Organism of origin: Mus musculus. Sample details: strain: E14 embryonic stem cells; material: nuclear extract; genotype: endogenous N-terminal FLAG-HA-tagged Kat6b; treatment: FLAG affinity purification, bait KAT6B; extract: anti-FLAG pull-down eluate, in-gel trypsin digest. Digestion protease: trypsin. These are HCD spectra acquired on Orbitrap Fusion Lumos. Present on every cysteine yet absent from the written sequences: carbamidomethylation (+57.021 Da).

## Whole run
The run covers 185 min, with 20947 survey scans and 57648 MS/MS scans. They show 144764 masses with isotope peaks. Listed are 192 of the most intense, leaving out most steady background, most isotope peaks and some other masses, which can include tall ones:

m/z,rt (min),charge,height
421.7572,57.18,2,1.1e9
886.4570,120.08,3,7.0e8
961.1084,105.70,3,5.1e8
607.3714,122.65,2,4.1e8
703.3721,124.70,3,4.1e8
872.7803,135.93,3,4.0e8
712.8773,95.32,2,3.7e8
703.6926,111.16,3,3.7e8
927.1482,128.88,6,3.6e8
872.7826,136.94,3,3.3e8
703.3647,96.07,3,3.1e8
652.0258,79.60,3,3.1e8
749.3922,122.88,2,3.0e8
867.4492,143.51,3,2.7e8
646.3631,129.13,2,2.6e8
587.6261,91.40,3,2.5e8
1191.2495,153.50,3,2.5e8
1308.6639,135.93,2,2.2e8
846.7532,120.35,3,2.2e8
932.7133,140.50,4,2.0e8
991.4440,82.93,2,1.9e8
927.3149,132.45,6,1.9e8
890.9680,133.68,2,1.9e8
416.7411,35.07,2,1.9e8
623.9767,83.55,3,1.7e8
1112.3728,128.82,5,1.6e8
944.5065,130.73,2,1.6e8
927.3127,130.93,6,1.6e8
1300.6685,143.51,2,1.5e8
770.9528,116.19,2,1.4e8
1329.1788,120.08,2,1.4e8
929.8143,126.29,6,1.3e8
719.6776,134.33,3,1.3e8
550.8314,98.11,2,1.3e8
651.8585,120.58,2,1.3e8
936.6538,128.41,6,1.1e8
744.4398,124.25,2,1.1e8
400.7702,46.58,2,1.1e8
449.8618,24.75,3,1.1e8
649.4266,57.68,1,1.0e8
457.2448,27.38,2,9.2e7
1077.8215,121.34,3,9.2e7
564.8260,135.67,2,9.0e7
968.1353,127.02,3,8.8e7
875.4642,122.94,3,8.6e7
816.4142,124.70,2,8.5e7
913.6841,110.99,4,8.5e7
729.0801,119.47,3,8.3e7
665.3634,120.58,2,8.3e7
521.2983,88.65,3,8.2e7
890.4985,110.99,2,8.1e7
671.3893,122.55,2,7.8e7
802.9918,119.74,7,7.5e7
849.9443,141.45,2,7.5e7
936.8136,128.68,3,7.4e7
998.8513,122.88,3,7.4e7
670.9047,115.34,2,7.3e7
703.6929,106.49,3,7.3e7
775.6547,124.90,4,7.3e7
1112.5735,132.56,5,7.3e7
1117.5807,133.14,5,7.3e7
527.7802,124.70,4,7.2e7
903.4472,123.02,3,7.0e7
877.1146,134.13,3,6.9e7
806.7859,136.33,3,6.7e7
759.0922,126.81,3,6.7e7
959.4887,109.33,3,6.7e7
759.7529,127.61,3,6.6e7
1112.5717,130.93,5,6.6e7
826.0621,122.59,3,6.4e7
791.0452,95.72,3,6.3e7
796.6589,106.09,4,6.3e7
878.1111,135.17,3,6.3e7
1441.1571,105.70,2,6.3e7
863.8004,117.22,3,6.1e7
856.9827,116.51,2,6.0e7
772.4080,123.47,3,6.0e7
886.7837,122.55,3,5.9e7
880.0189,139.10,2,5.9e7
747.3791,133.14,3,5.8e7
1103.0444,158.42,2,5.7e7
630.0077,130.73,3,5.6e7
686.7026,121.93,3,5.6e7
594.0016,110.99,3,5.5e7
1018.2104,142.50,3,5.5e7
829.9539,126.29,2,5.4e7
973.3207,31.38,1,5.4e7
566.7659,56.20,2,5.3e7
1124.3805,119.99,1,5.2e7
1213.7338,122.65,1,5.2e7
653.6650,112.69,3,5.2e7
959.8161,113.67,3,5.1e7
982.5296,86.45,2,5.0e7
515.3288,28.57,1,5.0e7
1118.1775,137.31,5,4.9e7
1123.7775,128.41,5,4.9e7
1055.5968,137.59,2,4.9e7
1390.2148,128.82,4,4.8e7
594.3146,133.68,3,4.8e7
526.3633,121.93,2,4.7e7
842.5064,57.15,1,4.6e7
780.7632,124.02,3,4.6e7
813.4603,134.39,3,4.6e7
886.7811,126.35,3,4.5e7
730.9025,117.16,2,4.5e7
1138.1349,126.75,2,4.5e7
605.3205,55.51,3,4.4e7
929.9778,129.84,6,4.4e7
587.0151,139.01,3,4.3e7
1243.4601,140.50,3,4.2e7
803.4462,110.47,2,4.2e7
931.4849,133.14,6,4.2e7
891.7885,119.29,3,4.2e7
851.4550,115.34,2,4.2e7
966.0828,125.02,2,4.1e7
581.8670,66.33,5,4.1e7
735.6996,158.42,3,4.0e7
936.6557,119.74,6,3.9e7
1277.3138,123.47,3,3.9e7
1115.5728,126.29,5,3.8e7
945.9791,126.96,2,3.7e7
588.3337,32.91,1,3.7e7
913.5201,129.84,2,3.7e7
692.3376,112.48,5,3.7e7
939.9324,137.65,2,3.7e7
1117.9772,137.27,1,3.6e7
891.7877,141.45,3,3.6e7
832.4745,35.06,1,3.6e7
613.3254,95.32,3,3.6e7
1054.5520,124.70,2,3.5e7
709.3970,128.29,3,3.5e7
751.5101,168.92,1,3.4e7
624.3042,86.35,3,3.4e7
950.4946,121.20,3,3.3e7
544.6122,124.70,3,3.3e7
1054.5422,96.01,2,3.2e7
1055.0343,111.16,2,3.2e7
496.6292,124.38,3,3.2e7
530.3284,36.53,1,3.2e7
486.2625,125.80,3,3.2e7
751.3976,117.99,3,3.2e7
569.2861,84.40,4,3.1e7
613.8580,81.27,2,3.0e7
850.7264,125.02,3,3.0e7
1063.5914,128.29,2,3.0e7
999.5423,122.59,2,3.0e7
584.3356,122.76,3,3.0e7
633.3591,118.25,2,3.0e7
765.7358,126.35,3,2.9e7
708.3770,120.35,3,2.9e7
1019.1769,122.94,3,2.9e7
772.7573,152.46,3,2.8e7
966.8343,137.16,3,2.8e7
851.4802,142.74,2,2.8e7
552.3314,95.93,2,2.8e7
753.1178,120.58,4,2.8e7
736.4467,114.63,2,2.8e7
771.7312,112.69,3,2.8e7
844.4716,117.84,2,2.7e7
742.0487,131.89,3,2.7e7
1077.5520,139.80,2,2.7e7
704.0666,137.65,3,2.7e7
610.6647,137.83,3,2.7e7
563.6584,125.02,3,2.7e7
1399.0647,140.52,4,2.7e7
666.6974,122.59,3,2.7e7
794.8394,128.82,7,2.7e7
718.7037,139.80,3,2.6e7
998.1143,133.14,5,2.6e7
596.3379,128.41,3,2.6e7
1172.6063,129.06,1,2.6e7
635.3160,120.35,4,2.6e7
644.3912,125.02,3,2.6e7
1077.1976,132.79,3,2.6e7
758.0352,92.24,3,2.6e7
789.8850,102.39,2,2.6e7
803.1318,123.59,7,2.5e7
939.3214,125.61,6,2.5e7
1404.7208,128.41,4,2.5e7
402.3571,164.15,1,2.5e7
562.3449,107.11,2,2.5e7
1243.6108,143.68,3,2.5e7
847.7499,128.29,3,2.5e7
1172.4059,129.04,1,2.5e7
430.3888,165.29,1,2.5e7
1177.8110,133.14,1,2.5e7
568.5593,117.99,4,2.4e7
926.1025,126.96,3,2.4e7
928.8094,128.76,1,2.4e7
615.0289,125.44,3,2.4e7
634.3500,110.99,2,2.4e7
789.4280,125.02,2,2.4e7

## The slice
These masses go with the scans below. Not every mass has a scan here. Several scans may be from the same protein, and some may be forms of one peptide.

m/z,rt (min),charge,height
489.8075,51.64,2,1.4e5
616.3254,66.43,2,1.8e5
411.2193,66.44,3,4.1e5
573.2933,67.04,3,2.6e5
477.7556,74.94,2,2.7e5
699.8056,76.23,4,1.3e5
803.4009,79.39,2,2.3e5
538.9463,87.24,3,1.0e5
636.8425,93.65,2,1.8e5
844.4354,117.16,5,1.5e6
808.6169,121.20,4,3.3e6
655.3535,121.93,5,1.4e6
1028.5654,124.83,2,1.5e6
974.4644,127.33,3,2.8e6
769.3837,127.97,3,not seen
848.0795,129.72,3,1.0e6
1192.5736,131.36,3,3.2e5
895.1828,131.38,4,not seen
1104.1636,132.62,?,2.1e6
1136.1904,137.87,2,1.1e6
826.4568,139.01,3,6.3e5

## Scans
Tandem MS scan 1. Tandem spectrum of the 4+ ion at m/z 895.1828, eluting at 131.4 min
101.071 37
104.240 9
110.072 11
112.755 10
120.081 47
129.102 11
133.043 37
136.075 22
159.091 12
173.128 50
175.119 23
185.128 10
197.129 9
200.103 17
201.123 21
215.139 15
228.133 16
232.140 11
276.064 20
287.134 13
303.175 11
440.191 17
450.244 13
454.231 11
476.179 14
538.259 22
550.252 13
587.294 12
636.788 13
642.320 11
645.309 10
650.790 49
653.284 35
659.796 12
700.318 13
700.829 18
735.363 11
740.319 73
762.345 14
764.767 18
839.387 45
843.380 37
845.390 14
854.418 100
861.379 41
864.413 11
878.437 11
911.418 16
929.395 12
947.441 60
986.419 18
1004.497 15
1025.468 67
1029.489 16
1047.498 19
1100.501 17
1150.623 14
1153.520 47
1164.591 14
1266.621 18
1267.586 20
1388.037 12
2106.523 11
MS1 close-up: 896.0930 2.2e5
Assignment: SLCDPGEAVGLLAAQSIGEPSTQMTLNTFHFAGR isolated at M+2
How sure: 0.60
Alternatives: SLCDPGEAVGLLAAQ[Deamidated]SIGEPSTQMTLNTFHFAGR isolated at M+1 0.30
Protein: DNA-directed RNA polymerase I subunit RPA1 (Polr1a, O35134)
Identified fragments (first sequence):
* 854.418 = y15++
* 947.441 = y17++
* 173.128 = a2
* 120.081 = Imm-F
* 133.043 = Imm-C(cam)
* 101.071 = Imm-Q
* 175.119 = y1
* 201.123 = b2
* 1047.498 = y19++
* 986.419 = b10
* 228.133 = int AVG
* 476.179 = b4
* 287.134 = int AQS
* 450.244 = y4
* 587.294 = y5
* 929.395 = b9
* 303.175 = y3
* 110.072 = Imm-H
* 232.140 = y2

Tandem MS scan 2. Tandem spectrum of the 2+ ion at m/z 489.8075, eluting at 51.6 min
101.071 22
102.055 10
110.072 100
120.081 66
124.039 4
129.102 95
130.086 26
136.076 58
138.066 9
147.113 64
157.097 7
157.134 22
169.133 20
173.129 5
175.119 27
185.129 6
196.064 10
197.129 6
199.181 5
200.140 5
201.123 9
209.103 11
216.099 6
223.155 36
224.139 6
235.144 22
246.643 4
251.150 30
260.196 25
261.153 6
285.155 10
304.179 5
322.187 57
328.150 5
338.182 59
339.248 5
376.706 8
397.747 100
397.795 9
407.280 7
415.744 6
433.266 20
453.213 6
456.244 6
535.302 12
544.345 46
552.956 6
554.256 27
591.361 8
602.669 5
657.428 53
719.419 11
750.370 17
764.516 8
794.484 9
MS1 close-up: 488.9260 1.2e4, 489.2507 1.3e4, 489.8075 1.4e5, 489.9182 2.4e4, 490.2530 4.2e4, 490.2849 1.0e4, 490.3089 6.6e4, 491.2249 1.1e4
Assignment: LAHLGVQIK
How sure: 0.99
Protein: Dolichyl-diphosphooligosaccharide--protein glycosyltransferase subunit 1 (Rpn1, Q91YQ5)
Identified fragments:
* 110.072 = Imm-H
* 397.747 = y7++
* 129.102 = y1-H2O
* 147.113 = y1
* 322.187 = b3
* 657.428 = y6
* 544.345 = y5
* 223.155 = int HL-CO
* 251.150 = int HL
* 130.086 = y1-NH3
* 260.196 = y2
* 101.071 = Imm-Q
* 157.134 = a2
* 433.266 = y8++
* 209.103 = int AH
* 719.419 = b7
* 285.155 = int GVQ
* 794.484 = y7
* 591.361 = b6
* 157.097 = int GV
* 185.129 = b2
* 304.179 = b3-H2O

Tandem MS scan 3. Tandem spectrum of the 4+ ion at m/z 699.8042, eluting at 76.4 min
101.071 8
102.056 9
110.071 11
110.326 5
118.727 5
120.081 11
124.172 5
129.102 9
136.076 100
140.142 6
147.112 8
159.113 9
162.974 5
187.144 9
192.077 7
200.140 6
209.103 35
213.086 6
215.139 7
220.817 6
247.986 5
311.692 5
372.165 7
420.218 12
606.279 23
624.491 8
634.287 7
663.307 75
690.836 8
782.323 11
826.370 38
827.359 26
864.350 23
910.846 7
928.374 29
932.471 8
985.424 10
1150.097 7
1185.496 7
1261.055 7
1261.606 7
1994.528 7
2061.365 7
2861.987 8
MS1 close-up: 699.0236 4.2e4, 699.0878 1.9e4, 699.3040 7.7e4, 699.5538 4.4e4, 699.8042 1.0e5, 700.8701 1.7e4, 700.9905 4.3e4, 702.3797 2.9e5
Assignment: AHYGSSAYGLVHCCYEIYGGETSGR isolated at M+2
How sure: 0.90
Protein: DNA-directed RNA polymerase I subunit RPA1 (Polr1a, O35134)
Identified fragments:
* 136.076 = Imm-Y
* 663.307 = y7
* 826.370 = y8
* 209.103 = b2
* 928.374 = b16++
* 606.279 = y6
* 420.218 = y4
* 782.323 = b14++
* 110.071 = Imm-H
* 102.056 = Imm-E
* 372.165 = b3
* 634.287 = y16+++

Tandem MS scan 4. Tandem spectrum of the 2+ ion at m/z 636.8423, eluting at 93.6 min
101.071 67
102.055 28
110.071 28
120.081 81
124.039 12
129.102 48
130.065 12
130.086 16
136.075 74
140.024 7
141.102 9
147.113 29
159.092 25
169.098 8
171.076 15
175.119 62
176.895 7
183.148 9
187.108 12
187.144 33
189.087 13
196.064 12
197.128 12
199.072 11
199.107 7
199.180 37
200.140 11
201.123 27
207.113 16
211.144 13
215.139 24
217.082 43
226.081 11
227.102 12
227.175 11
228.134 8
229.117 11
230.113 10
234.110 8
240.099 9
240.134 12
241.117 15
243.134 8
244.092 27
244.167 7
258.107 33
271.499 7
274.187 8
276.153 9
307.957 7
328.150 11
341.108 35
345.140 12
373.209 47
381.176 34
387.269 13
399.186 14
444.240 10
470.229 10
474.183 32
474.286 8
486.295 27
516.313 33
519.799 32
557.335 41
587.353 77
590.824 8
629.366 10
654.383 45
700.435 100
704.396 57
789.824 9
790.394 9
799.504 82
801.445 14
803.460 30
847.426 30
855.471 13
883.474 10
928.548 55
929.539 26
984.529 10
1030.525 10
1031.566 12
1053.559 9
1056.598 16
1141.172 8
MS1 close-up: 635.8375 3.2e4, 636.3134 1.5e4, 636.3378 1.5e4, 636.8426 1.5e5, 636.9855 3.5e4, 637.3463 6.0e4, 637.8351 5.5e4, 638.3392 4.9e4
Assignment: TDQEVLAELVR
How sure: 0.99
Protein: Growth hormone-regulated TBC protein 1 (Grtp1, Q9D3N8)
Identified fragments:
* 700.435 = y6
* 799.504 = y7
* 587.353 = y5
* 101.071 = Imm-Q
* 175.119 = y1
* 928.548 = y8
* 217.082 = b2
* 516.313 = y4
* 474.183 = b4
* 519.799 = y9-H2O++
* 102.055 = Imm-E
* 1056.598 = y9
* 189.087 = a2
* 387.269 = y3
* 345.140 = b3
* 199.072 = b2-H2O
* 274.187 = y2

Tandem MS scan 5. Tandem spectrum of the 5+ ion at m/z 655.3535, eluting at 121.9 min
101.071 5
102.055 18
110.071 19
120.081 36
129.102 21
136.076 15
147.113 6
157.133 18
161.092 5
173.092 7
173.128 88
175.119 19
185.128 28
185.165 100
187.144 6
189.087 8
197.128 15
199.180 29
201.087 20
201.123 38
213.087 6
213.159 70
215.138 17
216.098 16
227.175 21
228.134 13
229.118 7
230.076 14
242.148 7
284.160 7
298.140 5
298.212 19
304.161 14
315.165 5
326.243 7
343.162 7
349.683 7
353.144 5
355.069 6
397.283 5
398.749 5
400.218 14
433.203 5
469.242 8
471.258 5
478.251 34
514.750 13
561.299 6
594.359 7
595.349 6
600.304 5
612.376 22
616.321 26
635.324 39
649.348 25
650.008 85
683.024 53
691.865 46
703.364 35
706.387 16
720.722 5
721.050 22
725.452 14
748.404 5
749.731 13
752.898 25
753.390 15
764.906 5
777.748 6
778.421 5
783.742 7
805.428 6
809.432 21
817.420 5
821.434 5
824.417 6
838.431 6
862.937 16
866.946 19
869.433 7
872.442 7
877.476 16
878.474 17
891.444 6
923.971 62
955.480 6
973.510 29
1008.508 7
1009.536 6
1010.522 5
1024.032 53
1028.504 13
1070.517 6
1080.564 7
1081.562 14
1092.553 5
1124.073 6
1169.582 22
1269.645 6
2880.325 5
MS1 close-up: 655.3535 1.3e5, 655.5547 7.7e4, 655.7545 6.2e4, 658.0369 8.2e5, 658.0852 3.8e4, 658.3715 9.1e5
Assignment: IVLATNIAETSITVNDIVHVVDSGLHKEER
How sure: 0.99
Protein: ATP-dependent RNA helicase DHX30 (Dhx30, Q99PU8)
Identified fragments:
* 185.165 = a2
* 173.128 = int SI-CO
* 213.159 = b2
* 923.971 = y16++
* 1024.032 = y18++
* 683.024 = y18+++
* 201.123 = int SI
* 703.364 = y12++
* 478.251 = y8++
* 973.510 = y17++
* 185.128 = int LA
* 616.321 = y16+++
* 752.898 = y13++
* 649.348 = y17+++
* 612.376 = b6
* 1169.582 = y10
* 809.432 = y14++
* 201.087 = int AE
* 110.071 = Imm-H
* 866.946 = y15++
* 175.119 = y1
* 102.055 = Imm-E
* 157.133 = int LA-CO
* 215.138 = int IT
* 216.098 = int TN
* 197.128 = int IT-H2O
* 725.452 = b7
* 230.076 = int ND
* 304.161 = y2
* 400.218 = int LATN
* 228.134 = int NI
* 749.731 = y20+++
* 469.242 = y12+++
* 189.087 = int TS
* 173.092 = int AT
* 229.118 = int DI
* 343.162 = int NDI
* 594.359 = b6-H2O
* 349.683 = y5++
* 326.243 = b3
* 1080.564 = y19++
* 187.144 = int IT-CO
* 561.299 = y4
* 955.480 = y8
* 1070.517 = y9
* 595.349 = b6-NH3
* 1124.073 = y20++
* 161.092 = int TS-CO
* 397.283 = b4
* 315.165 = int TVN
* 720.722 = y19+++
* 433.203 = y3

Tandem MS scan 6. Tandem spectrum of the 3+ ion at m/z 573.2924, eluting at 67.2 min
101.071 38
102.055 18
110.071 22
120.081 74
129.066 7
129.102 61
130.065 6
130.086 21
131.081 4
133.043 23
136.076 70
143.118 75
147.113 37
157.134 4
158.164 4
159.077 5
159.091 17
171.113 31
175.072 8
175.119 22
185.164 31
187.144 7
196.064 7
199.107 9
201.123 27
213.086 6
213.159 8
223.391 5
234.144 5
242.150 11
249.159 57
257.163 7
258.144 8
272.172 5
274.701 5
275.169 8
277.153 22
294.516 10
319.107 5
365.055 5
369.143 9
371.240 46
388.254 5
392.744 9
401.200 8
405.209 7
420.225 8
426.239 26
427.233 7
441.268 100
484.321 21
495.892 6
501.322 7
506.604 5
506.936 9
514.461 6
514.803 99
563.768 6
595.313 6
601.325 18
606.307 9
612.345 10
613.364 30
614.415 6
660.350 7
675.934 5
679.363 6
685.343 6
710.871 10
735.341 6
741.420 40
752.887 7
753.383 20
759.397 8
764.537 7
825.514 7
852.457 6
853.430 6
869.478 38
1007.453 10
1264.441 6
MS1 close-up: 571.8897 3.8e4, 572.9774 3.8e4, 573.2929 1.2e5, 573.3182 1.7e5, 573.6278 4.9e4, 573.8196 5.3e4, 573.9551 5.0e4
Assignment: KLQNQVNGTEWSWK
How sure: 0.90
Protein: Exportin-1 (Xpo1, Q6P5F9)
Identified fragments:
* 129.102 = y1-H2O
* 101.071 = Imm-Q
* 147.113 = y1
* 130.086 = y1-NH3
* 102.055 = Imm-E
* 159.091 = Imm-W
* 1007.453 = y8
* 612.345 = b5
* 606.307 = y4
* 420.225 = y3
* 735.341 = y5
* 595.313 = b5-NH3

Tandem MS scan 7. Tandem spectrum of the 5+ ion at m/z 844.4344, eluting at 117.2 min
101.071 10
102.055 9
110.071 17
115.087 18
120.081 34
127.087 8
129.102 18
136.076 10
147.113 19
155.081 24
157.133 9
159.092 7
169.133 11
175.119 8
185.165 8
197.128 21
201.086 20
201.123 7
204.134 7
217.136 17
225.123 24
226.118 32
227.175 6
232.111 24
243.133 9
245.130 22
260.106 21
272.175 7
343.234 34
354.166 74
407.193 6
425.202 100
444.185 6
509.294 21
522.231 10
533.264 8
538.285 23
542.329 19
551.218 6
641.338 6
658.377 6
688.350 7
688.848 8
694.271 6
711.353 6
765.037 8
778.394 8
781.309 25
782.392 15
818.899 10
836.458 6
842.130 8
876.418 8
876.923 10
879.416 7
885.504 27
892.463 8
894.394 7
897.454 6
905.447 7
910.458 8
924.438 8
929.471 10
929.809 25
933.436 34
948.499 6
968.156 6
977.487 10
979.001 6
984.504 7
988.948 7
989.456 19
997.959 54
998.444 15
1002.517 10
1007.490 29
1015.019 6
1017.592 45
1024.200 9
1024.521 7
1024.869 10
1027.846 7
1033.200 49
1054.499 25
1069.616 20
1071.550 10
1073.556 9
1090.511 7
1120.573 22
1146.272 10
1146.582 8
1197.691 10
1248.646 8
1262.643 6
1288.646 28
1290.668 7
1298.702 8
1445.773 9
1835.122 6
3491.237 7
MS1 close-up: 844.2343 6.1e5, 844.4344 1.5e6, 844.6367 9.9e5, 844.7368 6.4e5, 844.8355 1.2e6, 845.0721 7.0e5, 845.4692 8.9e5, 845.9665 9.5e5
Assignment: GPIWQEAPQLPVDPHRDTILSAIEQHPVVVISGDTGCGK isolated at M+1
How sure: 0.90
Protein: ATP-dependent RNA helicase DHX30 (Dhx30, Q99PU8)
Identified fragments:
* 1033.200 = y29+++
* 1007.490 = b9
* 1288.646 = y13
* 781.309 = y8
* 929.809 = y26+++ iso1
* 155.081 = b2
* 1120.573 = b10
* 147.113 = y1
* 129.102 = y1-H2O
* 110.071 = Imm-H
* 782.392 = b7
* 977.487 = y19++
* 1146.272 = b31+++
* 522.231 = y5
* 929.471 = y26+++
* 101.071 = Imm-Q
* 102.055 = Imm-E
* 127.087 = a2
* 1298.702 = b12-H2O
* 894.394 = y9
* 204.134 = y2
* 159.092 = Imm-W
* 694.271 = y7
* 444.185 = int WQE
* 711.353 = b6

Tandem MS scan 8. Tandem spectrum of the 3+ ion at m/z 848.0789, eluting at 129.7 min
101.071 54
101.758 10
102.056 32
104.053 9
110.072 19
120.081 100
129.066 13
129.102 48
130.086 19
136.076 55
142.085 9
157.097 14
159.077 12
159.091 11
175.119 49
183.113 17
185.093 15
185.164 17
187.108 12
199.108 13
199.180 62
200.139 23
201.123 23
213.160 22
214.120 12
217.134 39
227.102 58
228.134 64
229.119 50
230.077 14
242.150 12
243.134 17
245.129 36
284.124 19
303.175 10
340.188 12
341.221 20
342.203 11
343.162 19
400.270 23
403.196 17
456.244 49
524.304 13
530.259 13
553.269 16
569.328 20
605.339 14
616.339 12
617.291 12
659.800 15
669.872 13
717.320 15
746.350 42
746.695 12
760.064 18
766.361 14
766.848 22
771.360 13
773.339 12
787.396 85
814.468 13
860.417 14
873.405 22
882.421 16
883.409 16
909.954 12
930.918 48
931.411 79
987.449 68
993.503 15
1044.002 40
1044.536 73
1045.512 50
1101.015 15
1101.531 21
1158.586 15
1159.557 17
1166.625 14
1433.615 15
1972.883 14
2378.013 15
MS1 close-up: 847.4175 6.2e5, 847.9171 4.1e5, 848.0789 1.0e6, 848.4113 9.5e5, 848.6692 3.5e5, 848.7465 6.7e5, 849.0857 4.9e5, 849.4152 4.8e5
Assignment: LDINLLDNVVNCLYHGEGAQ[Deamidated]QR
How sure: 0.75
Alternatives: LDINLLDNVVNCLYHGEGAQQ[Deamidated]R 0.15
Protein: Exportin-1 (Xpo1, Q6P5F9)
Identified fragments (first sequence):
* 987.449 = y17++
* 136.076 = Imm-Y
* 101.071 = Imm-Q
* 229.119 = b2
* 456.244 = b4
* 175.119 = y1
* 930.918 = y16++
* 746.350 = y7
* 1044.002 = y18++
* 102.056 = Imm-E
* 201.123 = a2
* 873.405 = y15++
* 766.848 = y13++
* 569.328 = b5
* 341.221 = int INL
* 343.162 = int DIN
* 110.072 = Imm-H
* 1159.557 = y10
* 883.409 = y8
* 717.320 = y12++
* 1433.615 = y12
* 1101.015 = y19++
* 342.203 = b3
* 303.175 = y2

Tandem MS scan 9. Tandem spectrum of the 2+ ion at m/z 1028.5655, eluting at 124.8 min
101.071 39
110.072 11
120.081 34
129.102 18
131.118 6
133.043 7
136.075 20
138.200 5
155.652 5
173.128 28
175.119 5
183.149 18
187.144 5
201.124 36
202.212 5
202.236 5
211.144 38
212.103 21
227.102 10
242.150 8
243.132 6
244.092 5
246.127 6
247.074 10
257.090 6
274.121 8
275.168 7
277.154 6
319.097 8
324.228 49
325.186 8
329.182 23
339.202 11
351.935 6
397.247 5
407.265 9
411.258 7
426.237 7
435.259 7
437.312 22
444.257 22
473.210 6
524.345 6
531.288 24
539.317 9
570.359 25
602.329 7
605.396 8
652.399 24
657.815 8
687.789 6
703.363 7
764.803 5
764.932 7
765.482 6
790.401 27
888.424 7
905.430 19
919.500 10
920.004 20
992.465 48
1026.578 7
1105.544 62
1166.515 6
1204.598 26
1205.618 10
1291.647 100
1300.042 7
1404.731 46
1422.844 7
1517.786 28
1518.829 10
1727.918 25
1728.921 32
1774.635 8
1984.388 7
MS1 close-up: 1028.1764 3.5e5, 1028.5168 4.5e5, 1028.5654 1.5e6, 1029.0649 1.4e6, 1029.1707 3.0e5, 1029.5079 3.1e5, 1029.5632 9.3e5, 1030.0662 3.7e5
Assignment: SLQPLLISVLSDSTASPTAR
How sure: 0.99
Protein: Interferon-related developmental regulator 2 (Ifrd2, Q9D8U0)
Identified fragments:
* 1291.647 = y13
* 1105.544 = y11
* 324.228 = int PLL
* 992.465 = y10
* 1404.731 = y14
* 101.071 = Imm-Q
* 211.144 = int PL
* 201.124 = b2
* 173.128 = a2
* 790.401 = y8
* 531.288 = y5
* 652.399 = b6
* 329.182 = b3
* 444.257 = y4
* 437.312 = int PLLI
* 920.004 = y18-NH3++
* 905.430 = y9
* 183.149 = int PL-CO
* 339.202 = int LQP
* 919.500 = y18-H2O++
* 539.317 = b5
* 242.150 = int LQ
* 426.237 = b4
* 602.329 = y6
* 703.363 = y7
* 524.345 = int PLLIS
* 765.482 = b7
* 175.119 = y1

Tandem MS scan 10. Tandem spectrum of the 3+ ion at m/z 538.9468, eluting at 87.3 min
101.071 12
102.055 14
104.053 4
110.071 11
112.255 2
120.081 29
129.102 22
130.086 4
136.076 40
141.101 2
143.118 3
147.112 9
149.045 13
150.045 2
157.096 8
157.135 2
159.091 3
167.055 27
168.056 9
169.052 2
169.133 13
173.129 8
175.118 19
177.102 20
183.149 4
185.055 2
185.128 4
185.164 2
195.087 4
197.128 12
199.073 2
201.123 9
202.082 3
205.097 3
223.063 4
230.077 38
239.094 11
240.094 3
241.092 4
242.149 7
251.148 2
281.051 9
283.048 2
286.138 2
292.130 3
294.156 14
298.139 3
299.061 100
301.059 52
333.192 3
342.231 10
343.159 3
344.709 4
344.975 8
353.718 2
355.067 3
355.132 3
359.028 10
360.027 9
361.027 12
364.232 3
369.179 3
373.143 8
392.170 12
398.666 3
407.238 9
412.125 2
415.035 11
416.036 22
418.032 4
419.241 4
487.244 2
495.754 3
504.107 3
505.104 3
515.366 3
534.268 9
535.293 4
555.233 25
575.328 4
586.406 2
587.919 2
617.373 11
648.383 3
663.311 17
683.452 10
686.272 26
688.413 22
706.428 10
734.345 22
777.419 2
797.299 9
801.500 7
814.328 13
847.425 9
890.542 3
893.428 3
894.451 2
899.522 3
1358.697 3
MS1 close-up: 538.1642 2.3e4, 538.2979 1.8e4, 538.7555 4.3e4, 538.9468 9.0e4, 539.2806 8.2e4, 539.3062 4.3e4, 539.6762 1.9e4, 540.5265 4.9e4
Assignment: GHVLPLALQMYGCR
How sure: 0.99
Protein: Pumilio homolog 2 (Pum2, Q80U58)
Identified fragments:
* 136.076 = Imm-Y
* 686.272 = y5
* 555.233 = y4
* 688.413 = b7
* 175.118 = y1
* 294.156 = b3
* 814.328 = y6
* 101.071 = Imm-Q
* 392.170 = y3
* 617.373 = b6
* 110.071 = Imm-H
* 797.299 = y6-NH3
* 407.238 = b4
* 801.500 = b8
* 344.709 = b7++
* 195.087 = b2
* 104.053 = Imm-M

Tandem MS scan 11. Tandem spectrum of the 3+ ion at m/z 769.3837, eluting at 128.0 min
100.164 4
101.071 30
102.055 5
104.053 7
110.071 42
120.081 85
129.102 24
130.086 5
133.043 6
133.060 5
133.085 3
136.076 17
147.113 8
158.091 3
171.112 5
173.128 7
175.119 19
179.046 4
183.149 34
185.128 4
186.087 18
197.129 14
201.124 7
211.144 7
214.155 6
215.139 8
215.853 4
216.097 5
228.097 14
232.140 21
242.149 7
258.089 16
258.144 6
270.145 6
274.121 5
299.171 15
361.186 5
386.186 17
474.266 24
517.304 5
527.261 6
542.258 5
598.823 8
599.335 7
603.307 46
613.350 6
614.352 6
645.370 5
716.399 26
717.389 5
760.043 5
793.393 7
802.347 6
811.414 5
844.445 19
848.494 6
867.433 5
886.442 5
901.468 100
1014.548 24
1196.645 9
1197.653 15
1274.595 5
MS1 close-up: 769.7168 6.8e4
Assignment: GSTVNTMQISCLLGQIELEGR
How sure: 0.90
Protein: DNA-directed RNA polymerase I subunit RPA1 (Polr1a, O35134)
Identified fragments:
* 901.468 = y8
* 603.307 = y5
* 101.071 = Imm-Q
* 716.399 = y6
* 1014.548 = y9
* 474.266 = y4
* 232.140 = y2
* 175.119 = y1
* 844.445 = y7
* 299.171 = int LGQ
* 228.097 = b3-H2O
* 104.053 = Imm-M
* 802.347 = b8-NH3
* 133.043 = Imm-C(cam)
* 1274.595 = b12-H2O
* 542.258 = b6-H2O
* 102.055 = Imm-E
* 361.186 = y3
* 158.091 = y1-NH3

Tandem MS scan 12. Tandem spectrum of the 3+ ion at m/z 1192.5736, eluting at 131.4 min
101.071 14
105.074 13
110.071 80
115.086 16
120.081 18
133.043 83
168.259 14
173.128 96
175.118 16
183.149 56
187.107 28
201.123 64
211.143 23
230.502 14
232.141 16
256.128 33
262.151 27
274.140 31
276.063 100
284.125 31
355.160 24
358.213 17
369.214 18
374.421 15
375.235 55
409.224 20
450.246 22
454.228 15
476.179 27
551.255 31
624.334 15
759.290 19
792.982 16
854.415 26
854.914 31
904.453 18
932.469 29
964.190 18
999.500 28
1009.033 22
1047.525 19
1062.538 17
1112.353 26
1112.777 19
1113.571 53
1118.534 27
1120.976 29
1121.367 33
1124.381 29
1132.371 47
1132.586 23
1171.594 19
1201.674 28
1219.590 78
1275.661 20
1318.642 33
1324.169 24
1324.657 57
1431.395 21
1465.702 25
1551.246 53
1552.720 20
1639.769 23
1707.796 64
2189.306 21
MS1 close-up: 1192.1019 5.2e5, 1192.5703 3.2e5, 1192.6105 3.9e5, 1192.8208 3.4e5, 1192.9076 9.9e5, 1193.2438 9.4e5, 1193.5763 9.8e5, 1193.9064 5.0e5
Assignment: SLCDPGEAVGLLAAQSIGEPSTQMTLNTFHFAGR
How sure: 0.90
Protein: DNA-directed RNA polymerase I subunit RPA1 (Polr1a, O35134)
Identified fragments:
* 173.128 = a2
* 133.043 = Imm-C(cam)
* 110.071 = Imm-H
* 201.123 = b2
* 1707.796 = y15
* 284.125 = int PGE
* 854.914 = y15++ iso1
* 476.179 = b4
* 854.415 = y15++
* 1465.702 = b15-NH3
* 1324.169 = y25++
* 355.160 = int PGEA
* 450.246 = y4
* 1552.720 = b16-NH3
* 759.290 = b7
* 1047.525 = y19++
* 120.081 = Imm-F
* 1062.538 = y9
* 232.141 = y2
* 175.118 = y1
* 454.228 = int PGEAV
* 101.071 = Imm-Q
Another precursor seems to contribute: SVSLPIFSSFVTSQDENAVSLR (2+), giving b2 187.107, b3 274.140, y3 375.235, y10 1118.534, y11 1219.590

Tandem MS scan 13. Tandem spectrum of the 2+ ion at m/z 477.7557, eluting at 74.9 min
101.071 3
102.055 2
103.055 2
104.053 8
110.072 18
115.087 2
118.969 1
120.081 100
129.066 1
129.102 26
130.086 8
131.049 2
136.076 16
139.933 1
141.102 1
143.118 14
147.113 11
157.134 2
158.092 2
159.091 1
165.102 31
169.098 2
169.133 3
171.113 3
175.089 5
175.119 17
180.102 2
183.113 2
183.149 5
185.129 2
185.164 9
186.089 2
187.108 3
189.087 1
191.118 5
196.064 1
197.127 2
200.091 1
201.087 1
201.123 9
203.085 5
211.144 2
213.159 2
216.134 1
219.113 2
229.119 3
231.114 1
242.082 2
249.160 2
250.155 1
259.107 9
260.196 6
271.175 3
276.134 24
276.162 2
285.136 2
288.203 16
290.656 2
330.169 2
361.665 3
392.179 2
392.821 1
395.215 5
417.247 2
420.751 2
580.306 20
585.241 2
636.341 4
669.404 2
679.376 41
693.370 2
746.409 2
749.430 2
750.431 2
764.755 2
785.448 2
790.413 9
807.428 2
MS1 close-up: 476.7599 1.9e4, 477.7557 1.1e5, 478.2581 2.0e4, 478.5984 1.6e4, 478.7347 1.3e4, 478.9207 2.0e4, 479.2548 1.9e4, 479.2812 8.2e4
Assignment: FQVYELR
How sure: 0.99
Protein: DNA-directed RNA polymerase I subunit RPA1 (Polr1a, O35134)
Identified fragments:
* 120.081 = Imm-F
* 679.376 = y5
* 276.134 = b2
* 580.306 = y4
* 175.119 = y1
* 288.203 = y2
* 136.076 = Imm-Y
* 790.413 = y6-NH3
* 259.107 = b2-NH3
* 395.215 = y6-H2O++
* 101.071 = Imm-Q
* 271.175 = y2-NH3
* 392.179 = int VYE
* 102.055 = Imm-E
* 807.428 = y6
* 158.092 = y1-NH3
* 290.656 = y4++
* 417.247 = y3

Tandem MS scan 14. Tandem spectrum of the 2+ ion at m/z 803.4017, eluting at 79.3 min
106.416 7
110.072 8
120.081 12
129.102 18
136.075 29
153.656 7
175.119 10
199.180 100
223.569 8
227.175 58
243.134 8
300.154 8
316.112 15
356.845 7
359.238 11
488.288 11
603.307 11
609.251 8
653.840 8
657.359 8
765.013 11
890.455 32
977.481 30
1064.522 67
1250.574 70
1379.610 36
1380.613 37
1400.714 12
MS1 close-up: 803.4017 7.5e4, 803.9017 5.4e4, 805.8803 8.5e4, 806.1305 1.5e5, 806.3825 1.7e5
Assignment: LLEGESSSSLDEAIR
How sure: 0.99
Protein: Growth hormone-regulated TBC protein 1 (Grtp1, Q9D3N8)
Identified fragments:
* 199.180 = a2
* 1250.574 = y12
* 1064.522 = y10
* 227.175 = b2
* 1380.613 = y13 iso1
* 1379.610 = y13
* 890.455 = y8
* 977.481 = y9
* 316.112 = int EGE
* 488.288 = y4
* 359.238 = y3
* 603.307 = y5
* 175.119 = y1
* 300.154 = int LEG
* 243.134 = int LE

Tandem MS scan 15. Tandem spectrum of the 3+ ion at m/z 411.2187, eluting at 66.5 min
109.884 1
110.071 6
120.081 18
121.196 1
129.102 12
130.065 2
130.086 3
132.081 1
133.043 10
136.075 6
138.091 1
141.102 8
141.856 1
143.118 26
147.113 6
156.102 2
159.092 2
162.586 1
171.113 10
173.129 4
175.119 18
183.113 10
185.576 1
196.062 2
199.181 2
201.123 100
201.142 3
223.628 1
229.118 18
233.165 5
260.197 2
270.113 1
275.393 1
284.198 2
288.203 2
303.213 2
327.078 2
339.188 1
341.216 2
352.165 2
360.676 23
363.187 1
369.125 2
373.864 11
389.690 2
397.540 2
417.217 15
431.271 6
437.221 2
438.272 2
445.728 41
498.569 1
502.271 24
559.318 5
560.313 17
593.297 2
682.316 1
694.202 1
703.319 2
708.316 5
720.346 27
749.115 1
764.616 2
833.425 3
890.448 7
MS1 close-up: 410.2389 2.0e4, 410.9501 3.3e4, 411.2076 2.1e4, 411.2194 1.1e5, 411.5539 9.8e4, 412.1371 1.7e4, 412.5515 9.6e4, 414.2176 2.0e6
Assignment: DLLGLCEQKR
How sure: 0.99
Protein: Exportin-1 (Xpo1, Q6P5F9)
Identified fragments:
* 201.123 = a2
* 445.728 = y7++
* 720.346 = y5
* 143.118 = int LG-CO
* 502.271 = y8++
* 360.676 = y5++
* 175.119 = y1
* 229.118 = b2
* 560.313 = y4
* 417.217 = y6++
* 133.043 = Imm-C(cam)
* 171.113 = int LG
* 890.448 = y7
* 431.271 = y3
* 833.425 = y6
* 352.165 = y5-NH3++
* 303.213 = y2
* 703.319 = y5-NH3
* 284.198 = int LLG
* 437.221 = y7-NH3++

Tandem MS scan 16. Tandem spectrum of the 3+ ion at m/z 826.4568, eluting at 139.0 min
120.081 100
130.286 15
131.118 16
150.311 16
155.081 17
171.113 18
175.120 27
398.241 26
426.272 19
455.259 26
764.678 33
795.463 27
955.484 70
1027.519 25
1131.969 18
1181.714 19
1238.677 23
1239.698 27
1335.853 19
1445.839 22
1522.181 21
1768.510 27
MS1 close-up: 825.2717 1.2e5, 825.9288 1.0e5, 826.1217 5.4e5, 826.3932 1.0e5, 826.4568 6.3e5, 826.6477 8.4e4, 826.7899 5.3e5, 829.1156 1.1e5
Assignment: GKGEEQALAAAVLGILCVQLGPGPK isolated at M+1
How sure: 0.60
Protein: Interferon-related developmental regulator 2 (Ifrd2, Q9D8U0), if the peptide is right
Identified fragments:
* 955.484 = b10
* 795.463 = y8
* 455.259 = y5
* 398.241 = y4
* 1238.677 = b13

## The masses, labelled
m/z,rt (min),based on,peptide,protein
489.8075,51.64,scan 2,LAHLGVQIK,Rpn1
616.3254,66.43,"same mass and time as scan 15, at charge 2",DLLGLCEQKR,Xpo1
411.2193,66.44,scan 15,DLLGLCEQKR,Xpo1
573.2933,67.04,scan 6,KLQNQVNGTEWSWK,Xpo1
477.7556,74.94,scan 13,FQVYELR,Polr1a
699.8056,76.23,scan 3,AHYGSSAYGLVHCCYEIYGGETSGR isolated at M+2,Polr1a
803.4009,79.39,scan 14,LLEGESSSSLDEAIR,Grtp1
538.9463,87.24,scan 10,GHVLPLALQMYGCR,Pum2
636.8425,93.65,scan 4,TDQEVLAELVR,Grtp1
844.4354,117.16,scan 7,GPIWQEAPQLPVDPHRDTILSAIEQHPVVVISGDTGCGK isolated at M+1,Dhx30
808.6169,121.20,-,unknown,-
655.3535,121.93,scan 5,IVLATNIAETSITVNDIVHVVDSGLHKEER,Dhx30
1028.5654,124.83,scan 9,SLQPLLISVLSDSTASPTAR,Ifrd2
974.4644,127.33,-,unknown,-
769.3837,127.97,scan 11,GSTVNTMQISCLLGQIELEGR,Polr1a
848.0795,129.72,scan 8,LDINLLDNVVNCLYHGEGAQ[Deamidated]QR (site uncertain),Xpo1
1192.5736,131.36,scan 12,SLCDPGEAVGLLAAQSIGEPSTQMTLNTFHFAGR,Polr1a
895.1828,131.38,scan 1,SLCDPGEAVGLLAAQSIGEPSTQMTLNTFHFAGR isolated at M+2 (uncertain),Polr1a
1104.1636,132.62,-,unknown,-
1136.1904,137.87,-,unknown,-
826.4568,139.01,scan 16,GKGEEQALAAAVLGILCVQLGPGPK isolated at M+1 (uncertain),"Ifrd2, if the peptide is right"

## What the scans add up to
- Scans 1, 3, 11, 12 and 13: 4 peptides of DNA-directed RNA polymerase I subunit RPA1 (Polr1a, O35134). These scans cover residues 759-783, 911-931, 1210-1243 and 1319-1325 of its 1717 residues.
- Scans 4 and 14: 2 peptides of Growth hormone-regulated TBC protein 1 (Grtp1, Q9D3N8). These scans cover residues 104-118 and 222-232 of its 359 residues.
- Scans 5 and 7: 2 peptides of ATP-dependent RNA helicase DHX30 (Dhx30, Q99PU8). These scans cover residues 448-486 and 750-779 of its 1217 residues.
- Scans 6, 8 and 15: 3 peptides of Exportin-1 (Xpo1, Q6P5F9). These scans cover residues 23-44, 479-492 and 523-532 of its 1071 residues.